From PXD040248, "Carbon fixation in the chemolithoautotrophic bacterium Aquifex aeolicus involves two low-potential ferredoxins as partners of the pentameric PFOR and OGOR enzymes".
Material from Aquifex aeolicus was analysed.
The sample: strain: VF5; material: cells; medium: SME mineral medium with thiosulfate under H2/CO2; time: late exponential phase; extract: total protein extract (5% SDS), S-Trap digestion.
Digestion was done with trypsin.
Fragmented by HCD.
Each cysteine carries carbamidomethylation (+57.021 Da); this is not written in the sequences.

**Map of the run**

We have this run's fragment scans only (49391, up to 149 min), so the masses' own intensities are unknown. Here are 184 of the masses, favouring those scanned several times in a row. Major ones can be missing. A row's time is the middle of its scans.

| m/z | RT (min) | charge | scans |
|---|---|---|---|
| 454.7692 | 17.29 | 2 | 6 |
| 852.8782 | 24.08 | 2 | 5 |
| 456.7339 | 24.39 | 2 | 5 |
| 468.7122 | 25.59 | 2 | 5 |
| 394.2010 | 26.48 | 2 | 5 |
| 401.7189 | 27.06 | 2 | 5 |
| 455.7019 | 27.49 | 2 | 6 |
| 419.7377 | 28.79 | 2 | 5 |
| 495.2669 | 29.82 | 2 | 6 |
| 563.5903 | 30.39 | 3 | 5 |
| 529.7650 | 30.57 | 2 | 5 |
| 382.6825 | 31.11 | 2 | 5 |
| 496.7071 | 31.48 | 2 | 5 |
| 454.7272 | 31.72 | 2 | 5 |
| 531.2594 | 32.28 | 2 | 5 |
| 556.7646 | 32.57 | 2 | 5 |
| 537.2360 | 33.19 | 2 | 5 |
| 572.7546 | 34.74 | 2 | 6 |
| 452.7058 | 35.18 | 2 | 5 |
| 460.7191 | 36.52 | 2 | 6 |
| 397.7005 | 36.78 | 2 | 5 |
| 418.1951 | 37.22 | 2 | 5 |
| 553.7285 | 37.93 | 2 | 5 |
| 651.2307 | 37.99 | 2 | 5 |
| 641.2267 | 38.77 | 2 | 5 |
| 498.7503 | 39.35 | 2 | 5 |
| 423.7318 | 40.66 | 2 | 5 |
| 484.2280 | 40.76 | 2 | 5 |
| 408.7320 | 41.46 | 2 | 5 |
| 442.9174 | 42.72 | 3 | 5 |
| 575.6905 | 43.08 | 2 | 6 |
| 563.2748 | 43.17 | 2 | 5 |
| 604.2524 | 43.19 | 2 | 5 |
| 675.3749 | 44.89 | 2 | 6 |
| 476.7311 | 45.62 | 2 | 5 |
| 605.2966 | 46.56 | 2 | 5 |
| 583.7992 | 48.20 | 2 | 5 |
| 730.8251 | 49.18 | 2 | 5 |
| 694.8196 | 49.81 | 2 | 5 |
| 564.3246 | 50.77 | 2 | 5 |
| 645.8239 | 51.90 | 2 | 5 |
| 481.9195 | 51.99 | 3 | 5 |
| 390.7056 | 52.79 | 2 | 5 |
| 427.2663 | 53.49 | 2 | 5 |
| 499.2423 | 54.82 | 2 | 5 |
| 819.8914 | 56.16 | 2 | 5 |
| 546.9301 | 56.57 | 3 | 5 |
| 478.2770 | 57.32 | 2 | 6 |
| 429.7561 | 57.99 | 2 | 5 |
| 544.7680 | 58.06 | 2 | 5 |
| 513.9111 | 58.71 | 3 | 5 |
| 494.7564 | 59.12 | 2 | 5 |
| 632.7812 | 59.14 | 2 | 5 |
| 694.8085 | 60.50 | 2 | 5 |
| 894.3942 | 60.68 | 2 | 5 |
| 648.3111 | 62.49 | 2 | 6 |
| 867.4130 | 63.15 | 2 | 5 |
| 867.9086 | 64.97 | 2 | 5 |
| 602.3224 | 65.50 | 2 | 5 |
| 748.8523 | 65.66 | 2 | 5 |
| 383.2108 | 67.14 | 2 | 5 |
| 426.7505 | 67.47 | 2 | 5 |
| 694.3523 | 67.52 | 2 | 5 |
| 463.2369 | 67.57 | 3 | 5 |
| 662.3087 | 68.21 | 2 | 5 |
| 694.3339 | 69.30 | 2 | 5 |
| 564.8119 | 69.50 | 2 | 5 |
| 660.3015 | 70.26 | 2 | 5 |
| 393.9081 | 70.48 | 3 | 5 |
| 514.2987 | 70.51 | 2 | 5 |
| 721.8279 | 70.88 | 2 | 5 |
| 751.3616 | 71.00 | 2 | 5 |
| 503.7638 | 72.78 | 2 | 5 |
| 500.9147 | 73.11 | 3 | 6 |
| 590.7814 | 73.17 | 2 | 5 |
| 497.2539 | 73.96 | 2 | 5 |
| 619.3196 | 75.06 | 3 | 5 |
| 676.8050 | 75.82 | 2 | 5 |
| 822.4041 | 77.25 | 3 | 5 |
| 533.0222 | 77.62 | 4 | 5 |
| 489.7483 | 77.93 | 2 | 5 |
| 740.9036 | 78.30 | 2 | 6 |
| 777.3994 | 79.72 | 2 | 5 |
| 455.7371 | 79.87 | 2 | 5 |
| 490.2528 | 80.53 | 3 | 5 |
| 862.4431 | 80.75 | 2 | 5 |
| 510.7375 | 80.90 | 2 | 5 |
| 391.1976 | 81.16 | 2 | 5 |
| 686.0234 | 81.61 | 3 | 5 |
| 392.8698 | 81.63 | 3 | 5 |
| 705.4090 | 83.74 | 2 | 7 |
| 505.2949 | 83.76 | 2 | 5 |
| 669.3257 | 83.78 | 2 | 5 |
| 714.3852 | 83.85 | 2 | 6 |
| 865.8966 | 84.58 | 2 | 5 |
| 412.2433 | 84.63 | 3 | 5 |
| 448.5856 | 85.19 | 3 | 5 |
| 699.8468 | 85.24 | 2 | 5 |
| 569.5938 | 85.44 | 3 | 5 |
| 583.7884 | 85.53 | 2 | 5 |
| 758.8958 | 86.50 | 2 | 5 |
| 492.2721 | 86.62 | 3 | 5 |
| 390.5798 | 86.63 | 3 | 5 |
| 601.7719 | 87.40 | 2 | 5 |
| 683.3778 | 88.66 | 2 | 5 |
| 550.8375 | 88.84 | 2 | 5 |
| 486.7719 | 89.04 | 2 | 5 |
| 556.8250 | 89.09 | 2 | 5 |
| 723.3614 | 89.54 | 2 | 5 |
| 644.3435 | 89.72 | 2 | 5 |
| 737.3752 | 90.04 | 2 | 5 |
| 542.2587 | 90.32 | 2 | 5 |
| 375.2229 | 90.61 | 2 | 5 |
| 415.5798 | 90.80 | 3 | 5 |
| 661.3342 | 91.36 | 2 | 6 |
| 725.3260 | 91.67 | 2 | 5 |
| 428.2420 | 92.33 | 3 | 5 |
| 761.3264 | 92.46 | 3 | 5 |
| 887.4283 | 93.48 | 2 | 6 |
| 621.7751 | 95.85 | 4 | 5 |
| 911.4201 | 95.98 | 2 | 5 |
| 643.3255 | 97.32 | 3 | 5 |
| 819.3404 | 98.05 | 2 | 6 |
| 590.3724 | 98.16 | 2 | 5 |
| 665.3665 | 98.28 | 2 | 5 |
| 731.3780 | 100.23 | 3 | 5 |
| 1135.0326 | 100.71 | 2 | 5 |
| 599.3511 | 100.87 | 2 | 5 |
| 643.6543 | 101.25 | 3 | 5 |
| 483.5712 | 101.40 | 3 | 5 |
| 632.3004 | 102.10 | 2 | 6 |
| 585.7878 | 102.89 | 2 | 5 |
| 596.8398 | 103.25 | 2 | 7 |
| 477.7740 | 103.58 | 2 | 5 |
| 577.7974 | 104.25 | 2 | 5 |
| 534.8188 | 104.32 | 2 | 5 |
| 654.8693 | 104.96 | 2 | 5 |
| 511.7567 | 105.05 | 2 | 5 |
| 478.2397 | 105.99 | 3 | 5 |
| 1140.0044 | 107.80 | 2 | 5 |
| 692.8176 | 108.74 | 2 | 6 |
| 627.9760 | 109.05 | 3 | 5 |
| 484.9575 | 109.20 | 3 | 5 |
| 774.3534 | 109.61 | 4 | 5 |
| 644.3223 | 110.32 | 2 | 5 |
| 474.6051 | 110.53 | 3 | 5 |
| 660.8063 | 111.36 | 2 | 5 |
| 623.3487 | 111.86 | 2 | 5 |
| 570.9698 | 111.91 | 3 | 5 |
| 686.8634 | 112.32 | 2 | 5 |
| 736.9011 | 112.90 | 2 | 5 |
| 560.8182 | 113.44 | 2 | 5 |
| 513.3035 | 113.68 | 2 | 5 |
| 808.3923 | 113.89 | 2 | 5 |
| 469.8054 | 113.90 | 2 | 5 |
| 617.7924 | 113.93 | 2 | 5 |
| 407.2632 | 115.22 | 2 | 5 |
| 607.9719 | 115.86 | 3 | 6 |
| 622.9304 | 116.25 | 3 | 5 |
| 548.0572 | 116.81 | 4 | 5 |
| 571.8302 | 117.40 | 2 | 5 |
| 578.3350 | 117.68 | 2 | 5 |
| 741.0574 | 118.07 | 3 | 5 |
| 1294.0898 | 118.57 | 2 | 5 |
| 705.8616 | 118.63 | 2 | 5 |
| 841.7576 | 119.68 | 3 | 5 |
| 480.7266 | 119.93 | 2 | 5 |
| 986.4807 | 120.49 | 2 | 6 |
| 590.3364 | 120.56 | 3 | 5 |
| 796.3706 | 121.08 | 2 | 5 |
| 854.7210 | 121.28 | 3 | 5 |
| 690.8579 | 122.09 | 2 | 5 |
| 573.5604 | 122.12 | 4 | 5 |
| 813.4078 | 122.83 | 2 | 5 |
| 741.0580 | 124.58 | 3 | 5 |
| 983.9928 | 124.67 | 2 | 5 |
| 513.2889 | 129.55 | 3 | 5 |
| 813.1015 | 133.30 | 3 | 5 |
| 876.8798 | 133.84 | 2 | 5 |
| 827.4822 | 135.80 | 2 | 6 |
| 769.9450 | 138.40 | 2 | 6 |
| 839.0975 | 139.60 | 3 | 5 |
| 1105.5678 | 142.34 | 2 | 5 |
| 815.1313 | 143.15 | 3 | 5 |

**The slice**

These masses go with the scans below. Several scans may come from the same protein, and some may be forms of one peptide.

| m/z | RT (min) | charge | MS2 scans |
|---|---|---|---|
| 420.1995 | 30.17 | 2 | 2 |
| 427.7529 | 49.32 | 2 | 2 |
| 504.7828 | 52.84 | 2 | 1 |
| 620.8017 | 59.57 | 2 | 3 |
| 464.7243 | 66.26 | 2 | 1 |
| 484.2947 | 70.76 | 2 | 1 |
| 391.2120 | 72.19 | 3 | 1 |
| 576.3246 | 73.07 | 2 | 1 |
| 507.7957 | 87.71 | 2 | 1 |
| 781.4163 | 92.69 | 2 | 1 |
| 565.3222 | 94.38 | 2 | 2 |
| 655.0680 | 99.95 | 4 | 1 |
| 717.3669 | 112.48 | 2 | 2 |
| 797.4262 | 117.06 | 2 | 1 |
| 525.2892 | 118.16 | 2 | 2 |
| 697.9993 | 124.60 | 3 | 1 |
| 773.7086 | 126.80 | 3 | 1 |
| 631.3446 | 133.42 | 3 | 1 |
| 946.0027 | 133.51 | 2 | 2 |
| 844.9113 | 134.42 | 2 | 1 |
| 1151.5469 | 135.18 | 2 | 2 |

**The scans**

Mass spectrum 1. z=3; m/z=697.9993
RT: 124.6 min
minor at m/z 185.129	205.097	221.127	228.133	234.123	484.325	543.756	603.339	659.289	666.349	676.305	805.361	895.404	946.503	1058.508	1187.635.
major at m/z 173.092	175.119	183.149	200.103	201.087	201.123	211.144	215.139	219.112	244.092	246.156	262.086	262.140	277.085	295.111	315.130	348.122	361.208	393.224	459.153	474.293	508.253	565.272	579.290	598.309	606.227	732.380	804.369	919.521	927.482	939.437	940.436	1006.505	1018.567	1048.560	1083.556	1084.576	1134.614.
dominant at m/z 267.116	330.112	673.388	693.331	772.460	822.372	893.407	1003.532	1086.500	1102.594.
Likeliest peptide: GADAIHPGYGFLAENADFAR (99%)
Fragment ions: y1 175.119 | b3 244.092 | y2 246.156 | b4 315.130 | y3 393.224 | y4 508.253 | b11²⁺ 543.756 | b6 565.272 | y5 579.290 | y6-NH3 676.305 | y6 693.331 | y7-H2O 804.369 | y7 822.372 | y8 893.407 | b10 939.437 | b10 iso1 940.436 | y9 1006.505 | a11 1058.508 | b11 1086.500

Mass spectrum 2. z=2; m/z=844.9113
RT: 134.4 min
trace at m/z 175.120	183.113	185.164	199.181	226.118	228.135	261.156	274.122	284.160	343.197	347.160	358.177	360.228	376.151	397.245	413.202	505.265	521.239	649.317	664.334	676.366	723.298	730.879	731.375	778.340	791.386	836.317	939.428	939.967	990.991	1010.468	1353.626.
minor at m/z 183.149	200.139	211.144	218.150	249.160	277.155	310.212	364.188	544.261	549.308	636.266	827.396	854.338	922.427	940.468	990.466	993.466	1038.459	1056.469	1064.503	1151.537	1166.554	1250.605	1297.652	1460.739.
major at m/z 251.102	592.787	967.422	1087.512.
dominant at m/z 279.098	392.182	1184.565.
Likeliest peptide: DYIIPPYYDSMIAK (90%)
Fragment ions: internal-IP-CO 183.149 | y2-H2O 200.139 | internal-IP 211.144 | y2 218.150 | internal-YI-CO 249.160 | a2 251.102 | internal-YI 277.155 | b2 279.098 | internal-PPY 358.177 | a3 364.188 | b3 392.182 | b4 505.265 | internal-PPYY 521.239 | y9²⁺ 544.261 | y5 549.308 | y10²⁺ 592.787 | internal-PPYYD 636.266 | y6 664.334 | internal-PPYYDS 723.298 | y7 827.396 | y8 990.466 | y9 1087.512 | y10-H2O 1166.554 | y10 1184.565 | y11 1297.652

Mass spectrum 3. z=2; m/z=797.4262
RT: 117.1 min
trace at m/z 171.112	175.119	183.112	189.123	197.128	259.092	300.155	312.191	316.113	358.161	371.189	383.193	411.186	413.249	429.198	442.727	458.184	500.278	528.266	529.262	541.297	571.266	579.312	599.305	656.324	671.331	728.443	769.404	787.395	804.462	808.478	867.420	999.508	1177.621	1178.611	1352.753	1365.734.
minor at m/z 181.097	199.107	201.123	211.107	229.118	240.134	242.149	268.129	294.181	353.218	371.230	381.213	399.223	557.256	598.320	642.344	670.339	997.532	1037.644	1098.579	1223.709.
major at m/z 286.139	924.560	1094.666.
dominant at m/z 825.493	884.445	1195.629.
Likeliest peptide: EVGLPTIPGTEEPVR (99%)
Fragment ions: internal-GL 171.112 | y1 175.119 | internal-PT-H2O 181.097 | internal-PV 197.128 | internal-PT 199.107 | a2 201.123 | b2-H2O 211.107 | b2 229.118 | internal-EE 259.092 | b3-H2O 268.129 | b3 286.139 | internal-LPT-H2O 294.181 | internal-LPT 312.191 | a4 371.230 | b4-H2O 381.213 | b4 399.223 | y8²⁺ 442.727 | y4 500.278 | b6-H2O 579.312 | y11²⁺ 598.320 | y7 787.395 | y8-NH3 867.420 | y8 884.445 | y9 997.532 | y10 1098.579 | y11-H2O 1177.621 | y11-NH3 1178.611 | y11 1195.629 | y13 1365.734

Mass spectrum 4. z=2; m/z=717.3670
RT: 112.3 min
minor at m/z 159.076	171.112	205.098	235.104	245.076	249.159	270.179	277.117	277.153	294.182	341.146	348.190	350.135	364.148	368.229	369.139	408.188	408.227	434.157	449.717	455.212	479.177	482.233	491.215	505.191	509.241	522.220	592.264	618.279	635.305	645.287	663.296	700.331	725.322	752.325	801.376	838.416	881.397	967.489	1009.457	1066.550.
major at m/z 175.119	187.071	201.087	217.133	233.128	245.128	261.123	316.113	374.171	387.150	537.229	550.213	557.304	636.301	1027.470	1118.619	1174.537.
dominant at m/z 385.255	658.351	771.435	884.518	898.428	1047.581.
Likeliest peptide: ADEAYLITGDPIR (99%)
Fragment ions: a2 159.076 | y1 175.119 | b2 187.071 | internal-EA 201.087 | internal-DE 245.076 | internal-YL-CO 249.159 | internal-YL 277.153 | b3 316.113 | internal-AYL 348.190 | internal-EAY 364.148 | y3-NH3 368.229 | b4-H2O 369.139 | y3 385.255 | b4 387.150 | internal-DEAY 479.177 | a5 522.220 | b5 550.213 | y5 557.304 | a6 635.305 | b6-H2O 645.287 | y6 658.351 | b6 663.296 | y7 771.435 | y8 884.518 | y9 1047.581 | y10 1118.619

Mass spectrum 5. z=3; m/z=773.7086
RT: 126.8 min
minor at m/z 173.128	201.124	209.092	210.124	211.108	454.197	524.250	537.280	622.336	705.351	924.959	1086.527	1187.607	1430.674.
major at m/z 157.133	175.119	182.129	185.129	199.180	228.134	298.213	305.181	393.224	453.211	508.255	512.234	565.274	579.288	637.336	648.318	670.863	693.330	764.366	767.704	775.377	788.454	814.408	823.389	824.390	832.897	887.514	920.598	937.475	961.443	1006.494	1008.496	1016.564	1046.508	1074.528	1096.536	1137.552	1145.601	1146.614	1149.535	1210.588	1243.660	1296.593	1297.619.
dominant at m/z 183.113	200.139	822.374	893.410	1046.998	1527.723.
Against scan 1, the neutral mass is about 227.13 Da heavier. Shared peaks include that scan's y1, y3, y4, y5, y6, y7, y8 and y9.
Likeliest peptide: QVGADAIHPGYGFLAENADFAR (99%)
Fragment ions: y1 175.119 | a2 200.139 | b2-H2O 210.124 | b2-NH3 211.108 | b2 228.134 | y3 393.224 | b5-H2O 453.211 | b5-NH3 454.197 | y4 508.255 | b6-H2O 524.250 | y5 579.288 | b7-H2O 637.336 | b13-H2O²⁺ 648.318 | y6 693.330 | b14-NH3²⁺ 705.351 | y14²⁺ 764.366 | prec-H2O³⁺ 767.704 | b8-NH3 775.377 | y7 822.374 | y15-NH3²⁺ 824.390 | y15²⁺ 832.897 | y8 893.410 | y17²⁺ 924.959 | y9 1006.494 | y20²⁺ 1046.508 | b12-NH3 1149.535 | y11 1210.588 | b13-NH3 1296.593 | y13 1430.674 | y14 1527.723
Likely interfering peptide: LATDEEVQELLGTK [z=2] - b2 185.129 | y3 305.181 | y7 788.454 | y9 1016.564 | y10 1145.601

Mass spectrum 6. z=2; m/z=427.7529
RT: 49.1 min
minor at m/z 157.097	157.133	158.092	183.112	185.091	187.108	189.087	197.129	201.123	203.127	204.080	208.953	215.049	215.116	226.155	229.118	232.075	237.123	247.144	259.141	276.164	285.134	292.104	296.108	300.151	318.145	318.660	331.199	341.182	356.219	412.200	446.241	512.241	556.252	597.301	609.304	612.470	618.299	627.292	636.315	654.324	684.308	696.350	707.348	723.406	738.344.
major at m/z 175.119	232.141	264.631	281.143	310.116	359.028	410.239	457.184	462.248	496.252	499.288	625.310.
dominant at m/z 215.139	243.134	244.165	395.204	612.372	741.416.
Likeliest peptide: IEIAPSPK (98%)
Fragment ions: internal-PS-CO 157.097 | internal-PS 185.091 | a2 215.139 | y2-H2O 226.155 | b2 243.134 | y2 244.165 | y3 331.199 | b3 356.219 | y4-H2O 410.239 | y5 499.288 | y6 612.372 | y7-H2O 723.406 | y7 741.416

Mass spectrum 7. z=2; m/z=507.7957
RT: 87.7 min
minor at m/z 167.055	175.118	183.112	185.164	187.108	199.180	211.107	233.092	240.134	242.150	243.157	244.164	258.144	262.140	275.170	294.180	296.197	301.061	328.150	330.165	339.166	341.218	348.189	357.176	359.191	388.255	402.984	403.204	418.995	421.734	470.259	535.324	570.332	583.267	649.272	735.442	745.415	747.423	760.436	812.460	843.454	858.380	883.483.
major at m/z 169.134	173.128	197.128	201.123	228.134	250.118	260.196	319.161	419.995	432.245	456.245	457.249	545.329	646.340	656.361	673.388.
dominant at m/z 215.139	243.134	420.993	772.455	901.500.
Likeliest peptide: IEVQILGDK (99%)
Fragment ions: a2 215.139 | internal-VQ 228.134 | internal-QI 242.150 | b2 243.134 | y2 262.140 | y3 319.161 | internal-EVQ-H2O 339.166 | internal-VQI 341.218 | internal-EVQ 357.176 | y4 432.245 | b4 470.259 | y5 545.329 | y6-NH3 656.361 | y6 673.388 | b7-H2O 735.442 | y7 772.455 | y8-H2O 883.483 | y8 901.500

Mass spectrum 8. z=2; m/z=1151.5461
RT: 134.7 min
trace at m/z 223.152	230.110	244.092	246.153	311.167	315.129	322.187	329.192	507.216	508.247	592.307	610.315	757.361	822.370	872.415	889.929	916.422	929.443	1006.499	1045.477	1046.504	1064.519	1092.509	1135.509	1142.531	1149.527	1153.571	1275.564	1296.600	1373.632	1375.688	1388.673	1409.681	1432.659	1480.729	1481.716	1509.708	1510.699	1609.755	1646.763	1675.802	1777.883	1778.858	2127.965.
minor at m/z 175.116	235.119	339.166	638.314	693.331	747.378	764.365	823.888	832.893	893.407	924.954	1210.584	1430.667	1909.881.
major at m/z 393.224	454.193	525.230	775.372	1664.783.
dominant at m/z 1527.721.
Relative to scan 5, this peptide measures about 17.03 Da lighter. Recurring here: that scan's y9, y11, y13, y14, y14²⁺, y15²⁺, y17²⁺ and y20²⁺.
Likeliest peptide: [-17.0265]-QVGADAIHPGYGFLAENADFAR (99%)
Fragment ions: y1 175.116 | internal-HP 235.119 | internal-EN 244.092 | y2 246.153 | internal-AEN 315.129 | internal-AIH 322.187 | b4 339.166 | y3 393.224 | b5 454.193 | b6-H2O 507.216 | y4 508.247 | b6 525.230 | a7 610.315 | b7 638.314 | y6 693.331 | a8 747.378 | b8-H2O 757.361 | y14²⁺ 764.365 | b8 775.372 | y7 822.370 | y15-H2O²⁺ 823.888 | y15²⁺ 832.893 | b9 872.415 | y8 893.407 | y17²⁺ 924.954 | b10 929.443 | y9 1006.499 | y20²⁺ 1046.504 | a11 1064.519 | b11 1092.509 | prec-H2O²⁺ 1142.531 | b12 1149.527 | y10 1153.571 | y11 1210.584 | b13 1296.600 | y12 1373.632 | b14 1409.681 | y13 1430.667 | b15 1480.729 | y14-H2O 1509.708 | y14-NH3 1510.699 | y14 1527.721 | b16 1609.755 | y15-H2O 1646.763 | y15 1664.783 | y16 1777.883 | b19 1909.881 | b21 2127.965

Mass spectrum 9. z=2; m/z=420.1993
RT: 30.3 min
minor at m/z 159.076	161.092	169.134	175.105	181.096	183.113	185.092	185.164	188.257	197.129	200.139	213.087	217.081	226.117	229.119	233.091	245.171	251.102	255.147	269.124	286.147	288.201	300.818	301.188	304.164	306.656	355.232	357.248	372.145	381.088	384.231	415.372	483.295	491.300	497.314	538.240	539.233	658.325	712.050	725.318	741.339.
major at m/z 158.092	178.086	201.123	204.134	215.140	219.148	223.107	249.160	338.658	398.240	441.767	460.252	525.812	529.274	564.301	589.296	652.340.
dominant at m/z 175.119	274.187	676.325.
Likeliest peptide: YSEADVR (99%)
Fragment ions: y1-NH3 158.092 | y1 175.119 | a2 223.107 | b2-H2O 233.091 | b2 251.102 | y2 274.187 | y5-H2O²⁺ 286.147 | y4 460.252 | y5 589.296 | y6 676.325

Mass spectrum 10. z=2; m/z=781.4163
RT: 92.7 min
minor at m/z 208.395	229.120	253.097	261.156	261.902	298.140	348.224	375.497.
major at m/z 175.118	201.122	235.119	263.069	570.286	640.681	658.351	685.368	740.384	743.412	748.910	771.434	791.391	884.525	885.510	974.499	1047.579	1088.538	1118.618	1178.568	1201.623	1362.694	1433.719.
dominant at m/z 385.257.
Relative to scan 4, this peptide measures about 128.10 Da heavier. The peaks in common include that scan's y1, y3, y6, y7, y8, y9 and y10. Shifted by that mass: scan 4's b6 to 791.391 (b7 here).
Likeliest peptide: KADEAYLITGDPIR (99%)
Fragment ions: y1 175.118 | b3-NH3 298.140 | y3 385.257 | y6 658.351 | y7 771.434 | b7 791.391 | y8 884.525 | y9 1047.579 | y10 1118.618 | y12 1362.694 | y13 1433.719

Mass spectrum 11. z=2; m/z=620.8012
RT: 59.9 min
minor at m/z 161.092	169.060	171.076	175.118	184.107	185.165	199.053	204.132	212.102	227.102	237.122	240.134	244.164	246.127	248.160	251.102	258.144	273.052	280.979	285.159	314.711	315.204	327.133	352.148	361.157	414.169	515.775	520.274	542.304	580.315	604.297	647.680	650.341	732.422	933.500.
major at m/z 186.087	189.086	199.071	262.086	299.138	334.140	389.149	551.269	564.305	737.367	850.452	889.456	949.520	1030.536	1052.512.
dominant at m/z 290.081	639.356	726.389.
Likeliest peptide: TSYYSPGGPGVR (99%)
Fragment ions: a2 161.092 | b2-H2O 171.076 | y1 175.118 | b2 189.086 | internal-PGG 212.102 | b3-H2O 334.140 | b3 352.148 | y6 542.304 | y7 639.356 | y8 726.389 | y9 889.456 | y10 1052.512

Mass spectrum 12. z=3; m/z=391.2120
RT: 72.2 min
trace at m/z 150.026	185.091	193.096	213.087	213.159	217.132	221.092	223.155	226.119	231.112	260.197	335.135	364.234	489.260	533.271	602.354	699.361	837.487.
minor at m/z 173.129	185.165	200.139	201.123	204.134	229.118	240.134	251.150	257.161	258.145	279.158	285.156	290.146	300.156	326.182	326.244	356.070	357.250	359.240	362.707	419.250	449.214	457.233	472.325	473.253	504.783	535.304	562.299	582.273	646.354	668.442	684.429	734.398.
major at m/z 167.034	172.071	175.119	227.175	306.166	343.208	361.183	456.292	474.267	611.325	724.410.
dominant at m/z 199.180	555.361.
Likeliest peptide: YGNIIHLGER (99%)
Fragment ions: y1 175.119 | a2 193.096 | b2 221.092 | internal-GNI 285.156 | internal-LGE 300.156 | y5²⁺ 306.166 | b3 335.135 | y3 361.183 | y6²⁺ 362.707 | internal-IIH 364.234 | y7²⁺ 419.250 | y4 474.267 | y9²⁺ 504.783 | y5 611.325 | y6 724.410 | y7 837.487
Likely interfering peptide: IIVLPAR [z=2] - b2 227.175 | b3 326.244 | y3 343.208 | y4 456.292 | y5 555.361 | y6 668.442

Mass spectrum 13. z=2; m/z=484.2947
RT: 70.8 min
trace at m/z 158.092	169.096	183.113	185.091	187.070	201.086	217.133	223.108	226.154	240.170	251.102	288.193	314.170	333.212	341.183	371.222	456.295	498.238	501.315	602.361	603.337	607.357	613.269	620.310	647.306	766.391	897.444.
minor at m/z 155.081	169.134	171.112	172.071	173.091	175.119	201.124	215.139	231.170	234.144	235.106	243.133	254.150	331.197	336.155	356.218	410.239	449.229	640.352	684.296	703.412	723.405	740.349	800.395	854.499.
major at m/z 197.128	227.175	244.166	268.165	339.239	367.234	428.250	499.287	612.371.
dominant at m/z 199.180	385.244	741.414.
Against scan 6, the neutral mass is about 113.08 Da heavier. Shared peaks include scan 6's y2, y3, y5, y6 and y7. Moved by the same mass: that scan's b2 to 356.218 (b3 here).
Likeliest peptide: LIEIAPSPK (99%)
Fragment ions: internal-AP 169.096 | internal-PS 185.091 | a2 199.180 | internal-IE-CO 215.139 | y2-H2O 226.154 | b2 227.175 | internal-IE 243.133 | y2 244.166 | y3-NH3 314.170 | y3 331.197 | b3 356.218 | y4-H2O 410.239 | y4 428.250 | y5 499.287 | y6 612.371 | y7-H2O 723.405 | y7 741.414 | y8 854.499

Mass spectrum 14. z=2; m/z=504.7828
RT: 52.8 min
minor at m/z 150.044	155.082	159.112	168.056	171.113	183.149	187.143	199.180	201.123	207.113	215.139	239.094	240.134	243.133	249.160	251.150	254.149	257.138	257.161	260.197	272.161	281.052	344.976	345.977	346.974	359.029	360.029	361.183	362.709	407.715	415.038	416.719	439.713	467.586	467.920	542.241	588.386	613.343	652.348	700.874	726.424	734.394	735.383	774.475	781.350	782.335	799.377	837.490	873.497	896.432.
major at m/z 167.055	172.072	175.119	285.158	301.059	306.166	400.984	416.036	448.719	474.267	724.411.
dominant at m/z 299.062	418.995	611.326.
Against scan 12, this peptide measures about 163.06 Da lighter. Shared peaks include scan 12's y1, y3, y4, y5, y5²⁺, y6, y6²⁺ and y7. Shifted by that mass: that scan's b3 to 172.072 (b2 here).
Likeliest peptide: GNIIHLGER (99%)
Fragment ions: b2 172.072 | y1 175.119 | a3 257.161 | b3 285.158 | y5²⁺ 306.166 | y3 361.183 | y6²⁺ 362.709 | y4 474.267 | y5 611.326 | y6 724.411 | y7 837.490

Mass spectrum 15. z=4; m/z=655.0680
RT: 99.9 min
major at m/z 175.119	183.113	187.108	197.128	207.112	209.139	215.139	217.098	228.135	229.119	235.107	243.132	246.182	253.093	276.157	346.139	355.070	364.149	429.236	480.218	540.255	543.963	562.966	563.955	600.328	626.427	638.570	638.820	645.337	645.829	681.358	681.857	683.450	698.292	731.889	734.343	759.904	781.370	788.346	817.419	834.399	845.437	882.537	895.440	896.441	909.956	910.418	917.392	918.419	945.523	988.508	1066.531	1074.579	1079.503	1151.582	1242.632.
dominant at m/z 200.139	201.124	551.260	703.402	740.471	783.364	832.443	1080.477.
Likeliest peptide: unidentified

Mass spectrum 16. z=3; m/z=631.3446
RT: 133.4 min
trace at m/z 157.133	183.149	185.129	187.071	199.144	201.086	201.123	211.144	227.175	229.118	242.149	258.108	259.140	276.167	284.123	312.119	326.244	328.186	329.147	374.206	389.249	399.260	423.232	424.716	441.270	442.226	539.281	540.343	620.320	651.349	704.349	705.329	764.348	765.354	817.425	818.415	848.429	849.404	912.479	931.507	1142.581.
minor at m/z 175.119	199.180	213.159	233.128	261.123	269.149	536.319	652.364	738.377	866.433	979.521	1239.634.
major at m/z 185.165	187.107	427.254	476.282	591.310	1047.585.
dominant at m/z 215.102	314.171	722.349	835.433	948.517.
Likeliest peptide: IAAGEPLPYLQSDITFR selected as M+1 (90%)
Fragment ions: a2 157.133 | y1 175.119 | b2 185.129 | y3 423.232 | y7-H2O²⁺ 424.716 | b5 442.226 | y4 536.319 | b6 539.281 | y10²⁺ 620.320 | y5 651.349 | b7 652.364 | y6 738.377 | y14²⁺ 818.415 | y7-H2O 848.429 | y7-NH3 849.404 | y7 866.433 | b9 912.479 | y8 979.521 | y9 1142.581 | y10 1239.634

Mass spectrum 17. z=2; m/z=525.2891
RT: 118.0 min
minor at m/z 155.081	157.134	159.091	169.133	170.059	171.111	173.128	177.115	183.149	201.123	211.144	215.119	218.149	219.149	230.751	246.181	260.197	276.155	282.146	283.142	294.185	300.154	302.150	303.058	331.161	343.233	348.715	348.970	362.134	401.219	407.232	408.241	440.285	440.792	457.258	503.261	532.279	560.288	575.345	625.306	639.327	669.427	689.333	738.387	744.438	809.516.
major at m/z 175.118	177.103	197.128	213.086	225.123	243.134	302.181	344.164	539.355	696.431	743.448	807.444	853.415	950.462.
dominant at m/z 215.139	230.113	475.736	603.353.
Likeliest peptide: EIGFPVM[+15.9949]LK (98%)
Fragment ions: a2 215.139 | b2-H2O 225.123 | b2 243.134 | y2 260.197 | b3-H2O 282.146 | b3 300.154 | internal-GFP 302.150 | y5²⁺ 302.181 | y3-CH4SO 343.233 | internal-PVM[+15.9949] 344.164 | internal-GFPV 401.219 | y3 407.232 | y5-CH4SO 539.355 | y5 603.353 | y7-CH4SO 743.448 | y7 807.444

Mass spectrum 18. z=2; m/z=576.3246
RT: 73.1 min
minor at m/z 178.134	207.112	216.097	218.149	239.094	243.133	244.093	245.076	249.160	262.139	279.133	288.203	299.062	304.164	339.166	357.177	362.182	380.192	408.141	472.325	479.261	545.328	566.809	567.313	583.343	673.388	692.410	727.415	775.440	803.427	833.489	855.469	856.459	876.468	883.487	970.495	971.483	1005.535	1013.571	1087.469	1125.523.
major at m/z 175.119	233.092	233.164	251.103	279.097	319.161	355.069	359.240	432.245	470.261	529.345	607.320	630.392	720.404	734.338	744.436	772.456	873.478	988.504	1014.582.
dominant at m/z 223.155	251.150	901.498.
Against scan 7, this peptide measures about 137.06 Da heavier. The peaks in common include scan 7's y2, y3, y4, y5, y6, y7 and y8. Moved by the same mass: that scan's b2 to 380.192 (b3 here), b4 to 607.320 (b5 here).
Likeliest peptide: HIEVQILGDK (99%)
Fragment ions: a2 223.155 | internal-IE 243.133 | b2 251.150 | y2 262.139 | b5²⁺ 304.164 | y3 319.161 | internal-EVQ-H2O 339.166 | internal-EVQ 357.177 | b3-H2O 362.182 | b3 380.192 | y4 432.245 | internal-IEVQ 470.261 | b4 479.261 | y5 545.328 | prec-H2O²⁺ 567.313 | b5 607.320 | y6 673.388 | a6 692.410 | b6 720.404 | y7 772.456 | b7 833.489 | b8-NH3 873.478 | y8-H2O 883.487 | y8 901.498 | b9-NH3 988.504 | b9 1005.535 | y9 1014.582

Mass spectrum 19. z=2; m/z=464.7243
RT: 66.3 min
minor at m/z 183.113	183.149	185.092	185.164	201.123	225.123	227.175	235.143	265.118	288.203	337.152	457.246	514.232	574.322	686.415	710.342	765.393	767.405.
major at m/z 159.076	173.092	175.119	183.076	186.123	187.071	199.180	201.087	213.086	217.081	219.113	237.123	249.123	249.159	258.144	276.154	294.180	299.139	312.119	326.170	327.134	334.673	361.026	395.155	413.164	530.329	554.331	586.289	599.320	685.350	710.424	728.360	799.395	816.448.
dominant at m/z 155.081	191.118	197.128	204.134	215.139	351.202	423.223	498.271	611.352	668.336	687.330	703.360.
Likeliest peptide: EAETFFGK (99%)
Fragment ions: a2 173.092 | b2-H2O 183.076 | y2-H2O 186.123 | b2 201.087 | y2 204.134 | b3-H2O 312.119 | y3 351.202 | b4-H2O 413.164 | y4 498.271 | y5 599.320 | y6 728.360 | y7 799.395

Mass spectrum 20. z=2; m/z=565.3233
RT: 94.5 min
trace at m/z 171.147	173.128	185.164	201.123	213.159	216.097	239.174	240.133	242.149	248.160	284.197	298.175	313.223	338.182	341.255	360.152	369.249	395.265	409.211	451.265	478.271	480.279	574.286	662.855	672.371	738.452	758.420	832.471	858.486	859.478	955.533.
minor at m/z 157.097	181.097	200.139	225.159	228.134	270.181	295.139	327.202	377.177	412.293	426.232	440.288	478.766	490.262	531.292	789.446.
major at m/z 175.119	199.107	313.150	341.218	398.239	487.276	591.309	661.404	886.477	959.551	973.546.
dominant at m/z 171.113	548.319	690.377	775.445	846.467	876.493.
Likeliest peptide: GVPTNIPLYR (99%)
Fragment ions: b2 157.097 | internal-PT-CO 171.113 | y1 175.119 | internal-PT-H2O 181.097 | internal-PT 199.107 | internal-NI-CO 200.139 | internal-TN 216.097 | internal-NI 228.134 | internal-PTN-H2O 295.139 | internal-VPT 298.175 | internal-PTN 313.150 | y2 338.182 | internal-PTNI 426.232 | y3 451.265 | y8-H2O²⁺ 478.271 | y8-NH3²⁺ 478.766 | y8²⁺ 487.276 | y4-NH3 531.292 | y4 548.319 | y5 661.404 | y6-NH3 758.420 | y6 775.445 | y7-H2O 858.486 | y7 876.493 | b9 955.533 | y8 973.546

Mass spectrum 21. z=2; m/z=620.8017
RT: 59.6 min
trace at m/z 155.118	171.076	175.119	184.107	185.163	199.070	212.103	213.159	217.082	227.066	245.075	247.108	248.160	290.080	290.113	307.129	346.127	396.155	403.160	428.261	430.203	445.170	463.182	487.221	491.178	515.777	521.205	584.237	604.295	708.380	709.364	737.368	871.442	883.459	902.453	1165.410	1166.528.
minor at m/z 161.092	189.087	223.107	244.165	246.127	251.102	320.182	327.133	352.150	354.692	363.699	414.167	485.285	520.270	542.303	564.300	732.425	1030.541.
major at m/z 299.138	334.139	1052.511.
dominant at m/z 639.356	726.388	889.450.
The same precursor as scan 11 and at about the same time. The peaks in common include scan 11's b2, b3, y1, y6, y7, y8, y9 and y10.
Likeliest peptide: TSYYSPGGPGVR (99%)
Fragment ions: a2 161.092 | b2-H2O 171.076 | y1 175.119 | b2 189.087 | internal-PGG 212.103 | internal-SY-CO 223.107 | internal-SY 251.102 | internal-YY-CO 299.138 | y7²⁺ 320.182 | internal-YY 327.133 | b3-H2O 334.139 | b3 352.150 | y8-H2O²⁺ 354.692 | y8²⁺ 363.699 | internal-SYY-H2O 396.155 | internal-SYY 414.167 | y4 428.261 | y5 485.285 | y6 542.303 | b5-H2O 584.237 | y7 639.356 | y8-H2O 708.380 | y8-NH3 709.364 | y8 726.388 | y9-H2O 871.442 | y9 889.450 | y10 1052.511

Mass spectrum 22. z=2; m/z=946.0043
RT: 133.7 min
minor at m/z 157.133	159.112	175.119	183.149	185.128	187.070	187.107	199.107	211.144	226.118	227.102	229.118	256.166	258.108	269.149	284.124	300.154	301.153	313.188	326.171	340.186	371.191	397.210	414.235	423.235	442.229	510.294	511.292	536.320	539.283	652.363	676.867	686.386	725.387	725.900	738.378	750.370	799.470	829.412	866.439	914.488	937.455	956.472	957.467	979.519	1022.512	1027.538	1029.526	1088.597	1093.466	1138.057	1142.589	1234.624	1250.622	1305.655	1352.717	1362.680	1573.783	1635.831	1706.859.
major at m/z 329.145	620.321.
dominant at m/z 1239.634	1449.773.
Likeliest peptide: IAAGEPLPYLQSDITFR (99%)
Fragment ions: a2 157.133 | y1 175.119 | internal-PL-CO 183.149 | b2 185.128 | internal-GE 187.070 | internal-EP-CO 199.107 | internal-PL 211.144 | internal-EP 227.102 | internal-DI 229.118 | b3 256.166 | internal-AGE 258.108 | internal-GEP 284.124 | b4 313.188 | internal-AAGE 329.145 | internal-EPL 340.186 | internal-GEPL 397.210 | a5 414.235 | y3 423.235 | b5 442.229 | y4 536.320 | b6 539.283 | y10²⁺ 620.321 | b7 652.363 | y11²⁺ 676.867 | y12²⁺ 725.387 | y6 738.378 | y7 866.439 | y8 979.519 | y9 1142.589 | y10 1239.634 | y11 1352.717 | y12 1449.773 | y14 1635.831 | y15 1706.859

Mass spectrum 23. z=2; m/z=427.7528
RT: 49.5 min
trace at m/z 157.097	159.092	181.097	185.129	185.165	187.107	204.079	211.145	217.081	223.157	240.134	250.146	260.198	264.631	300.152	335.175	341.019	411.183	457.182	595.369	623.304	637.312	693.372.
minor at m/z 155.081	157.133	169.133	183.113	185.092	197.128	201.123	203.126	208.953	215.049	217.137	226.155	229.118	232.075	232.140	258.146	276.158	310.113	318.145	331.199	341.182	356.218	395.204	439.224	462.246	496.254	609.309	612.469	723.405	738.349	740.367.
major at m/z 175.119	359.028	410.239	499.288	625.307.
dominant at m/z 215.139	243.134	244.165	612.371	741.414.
Same precursor as scan 6 and at about the same time. Shared peaks include that scan's b2, b3, y2, y3, y5, y6 and y7.
Likeliest peptide: IEIAPSPK (95%)
Fragment ions: internal-PS-CO 157.097 | internal-IA-CO 157.133 | internal-PS 185.092 | internal-IA 185.129 | a2 215.139 | y2-H2O 226.155 | b2 243.134 | y2 244.165 | y5²⁺ 250.146 | y3 331.199 | b3 356.218 | y4-H2O 410.239 | y5 499.288 | y6 612.371 | y7-H2O 723.405 | y7 741.414

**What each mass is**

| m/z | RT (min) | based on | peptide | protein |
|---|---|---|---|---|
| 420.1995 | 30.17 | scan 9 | YSEADVR | accC2 |
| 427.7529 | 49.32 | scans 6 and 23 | IEIAPSPK | accC2 |
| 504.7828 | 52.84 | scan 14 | GNIIHLGER | accC2 |
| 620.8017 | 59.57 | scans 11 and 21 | TSYYSPGGPGVR | accC2 |
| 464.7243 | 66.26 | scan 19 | EAETFFGK | accC2 |
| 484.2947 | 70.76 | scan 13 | LIEIAPSPK | accC2 |
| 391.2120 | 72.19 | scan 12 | YGNIIHLGER | accC2 |
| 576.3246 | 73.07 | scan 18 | HIEVQILGDK | accC2 |
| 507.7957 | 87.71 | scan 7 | IEVQILGDK | accC2 |
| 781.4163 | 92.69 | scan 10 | KADEAYLITGDPIR | accC2 |
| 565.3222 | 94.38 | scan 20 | GVPTNIPLYR | accC2 |
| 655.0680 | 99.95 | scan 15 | not assigned | - |
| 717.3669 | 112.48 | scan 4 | ADEAYLITGDPIR | accC2 |
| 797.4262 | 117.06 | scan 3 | EVGLPTIPGTEEPVR | accC2 |
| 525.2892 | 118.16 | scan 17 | EIGFPVM[+15.9949]LK | accC2 |
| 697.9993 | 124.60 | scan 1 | GADAIHPGYGFLAENADFAR | accC2 |
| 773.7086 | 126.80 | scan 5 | QVGADAIHPGYGFLAENADFAR | accC2 |
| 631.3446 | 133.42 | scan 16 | IAAGEPLPYLQSDITFR selected as M+1 | accC2 |
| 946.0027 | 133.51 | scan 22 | IAAGEPLPYLQSDITFR | accC2 |
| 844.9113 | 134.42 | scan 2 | DYIIPPYYDSMIAK | accC2 |
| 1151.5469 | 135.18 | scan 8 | [-17.0265]-QVGADAIHPGYGFLAENADFAR | accC2 |

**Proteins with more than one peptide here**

- Scans 1, 2, 3, 4, 5, 6, 7, 8, 9, 10, 11, 12, 13, 14, 16, 17, 18, 19, 20, 21, 22 and 23: 18 peptides of Biotin carboxylase (accC2, O67449). These scans cover residues 32-38, 44-57, 71-92, 124-138, 149-157, 186-193, 207-226, 237-245, 315-331, 356-367, 375-388 and 414-423 of its 477 residues.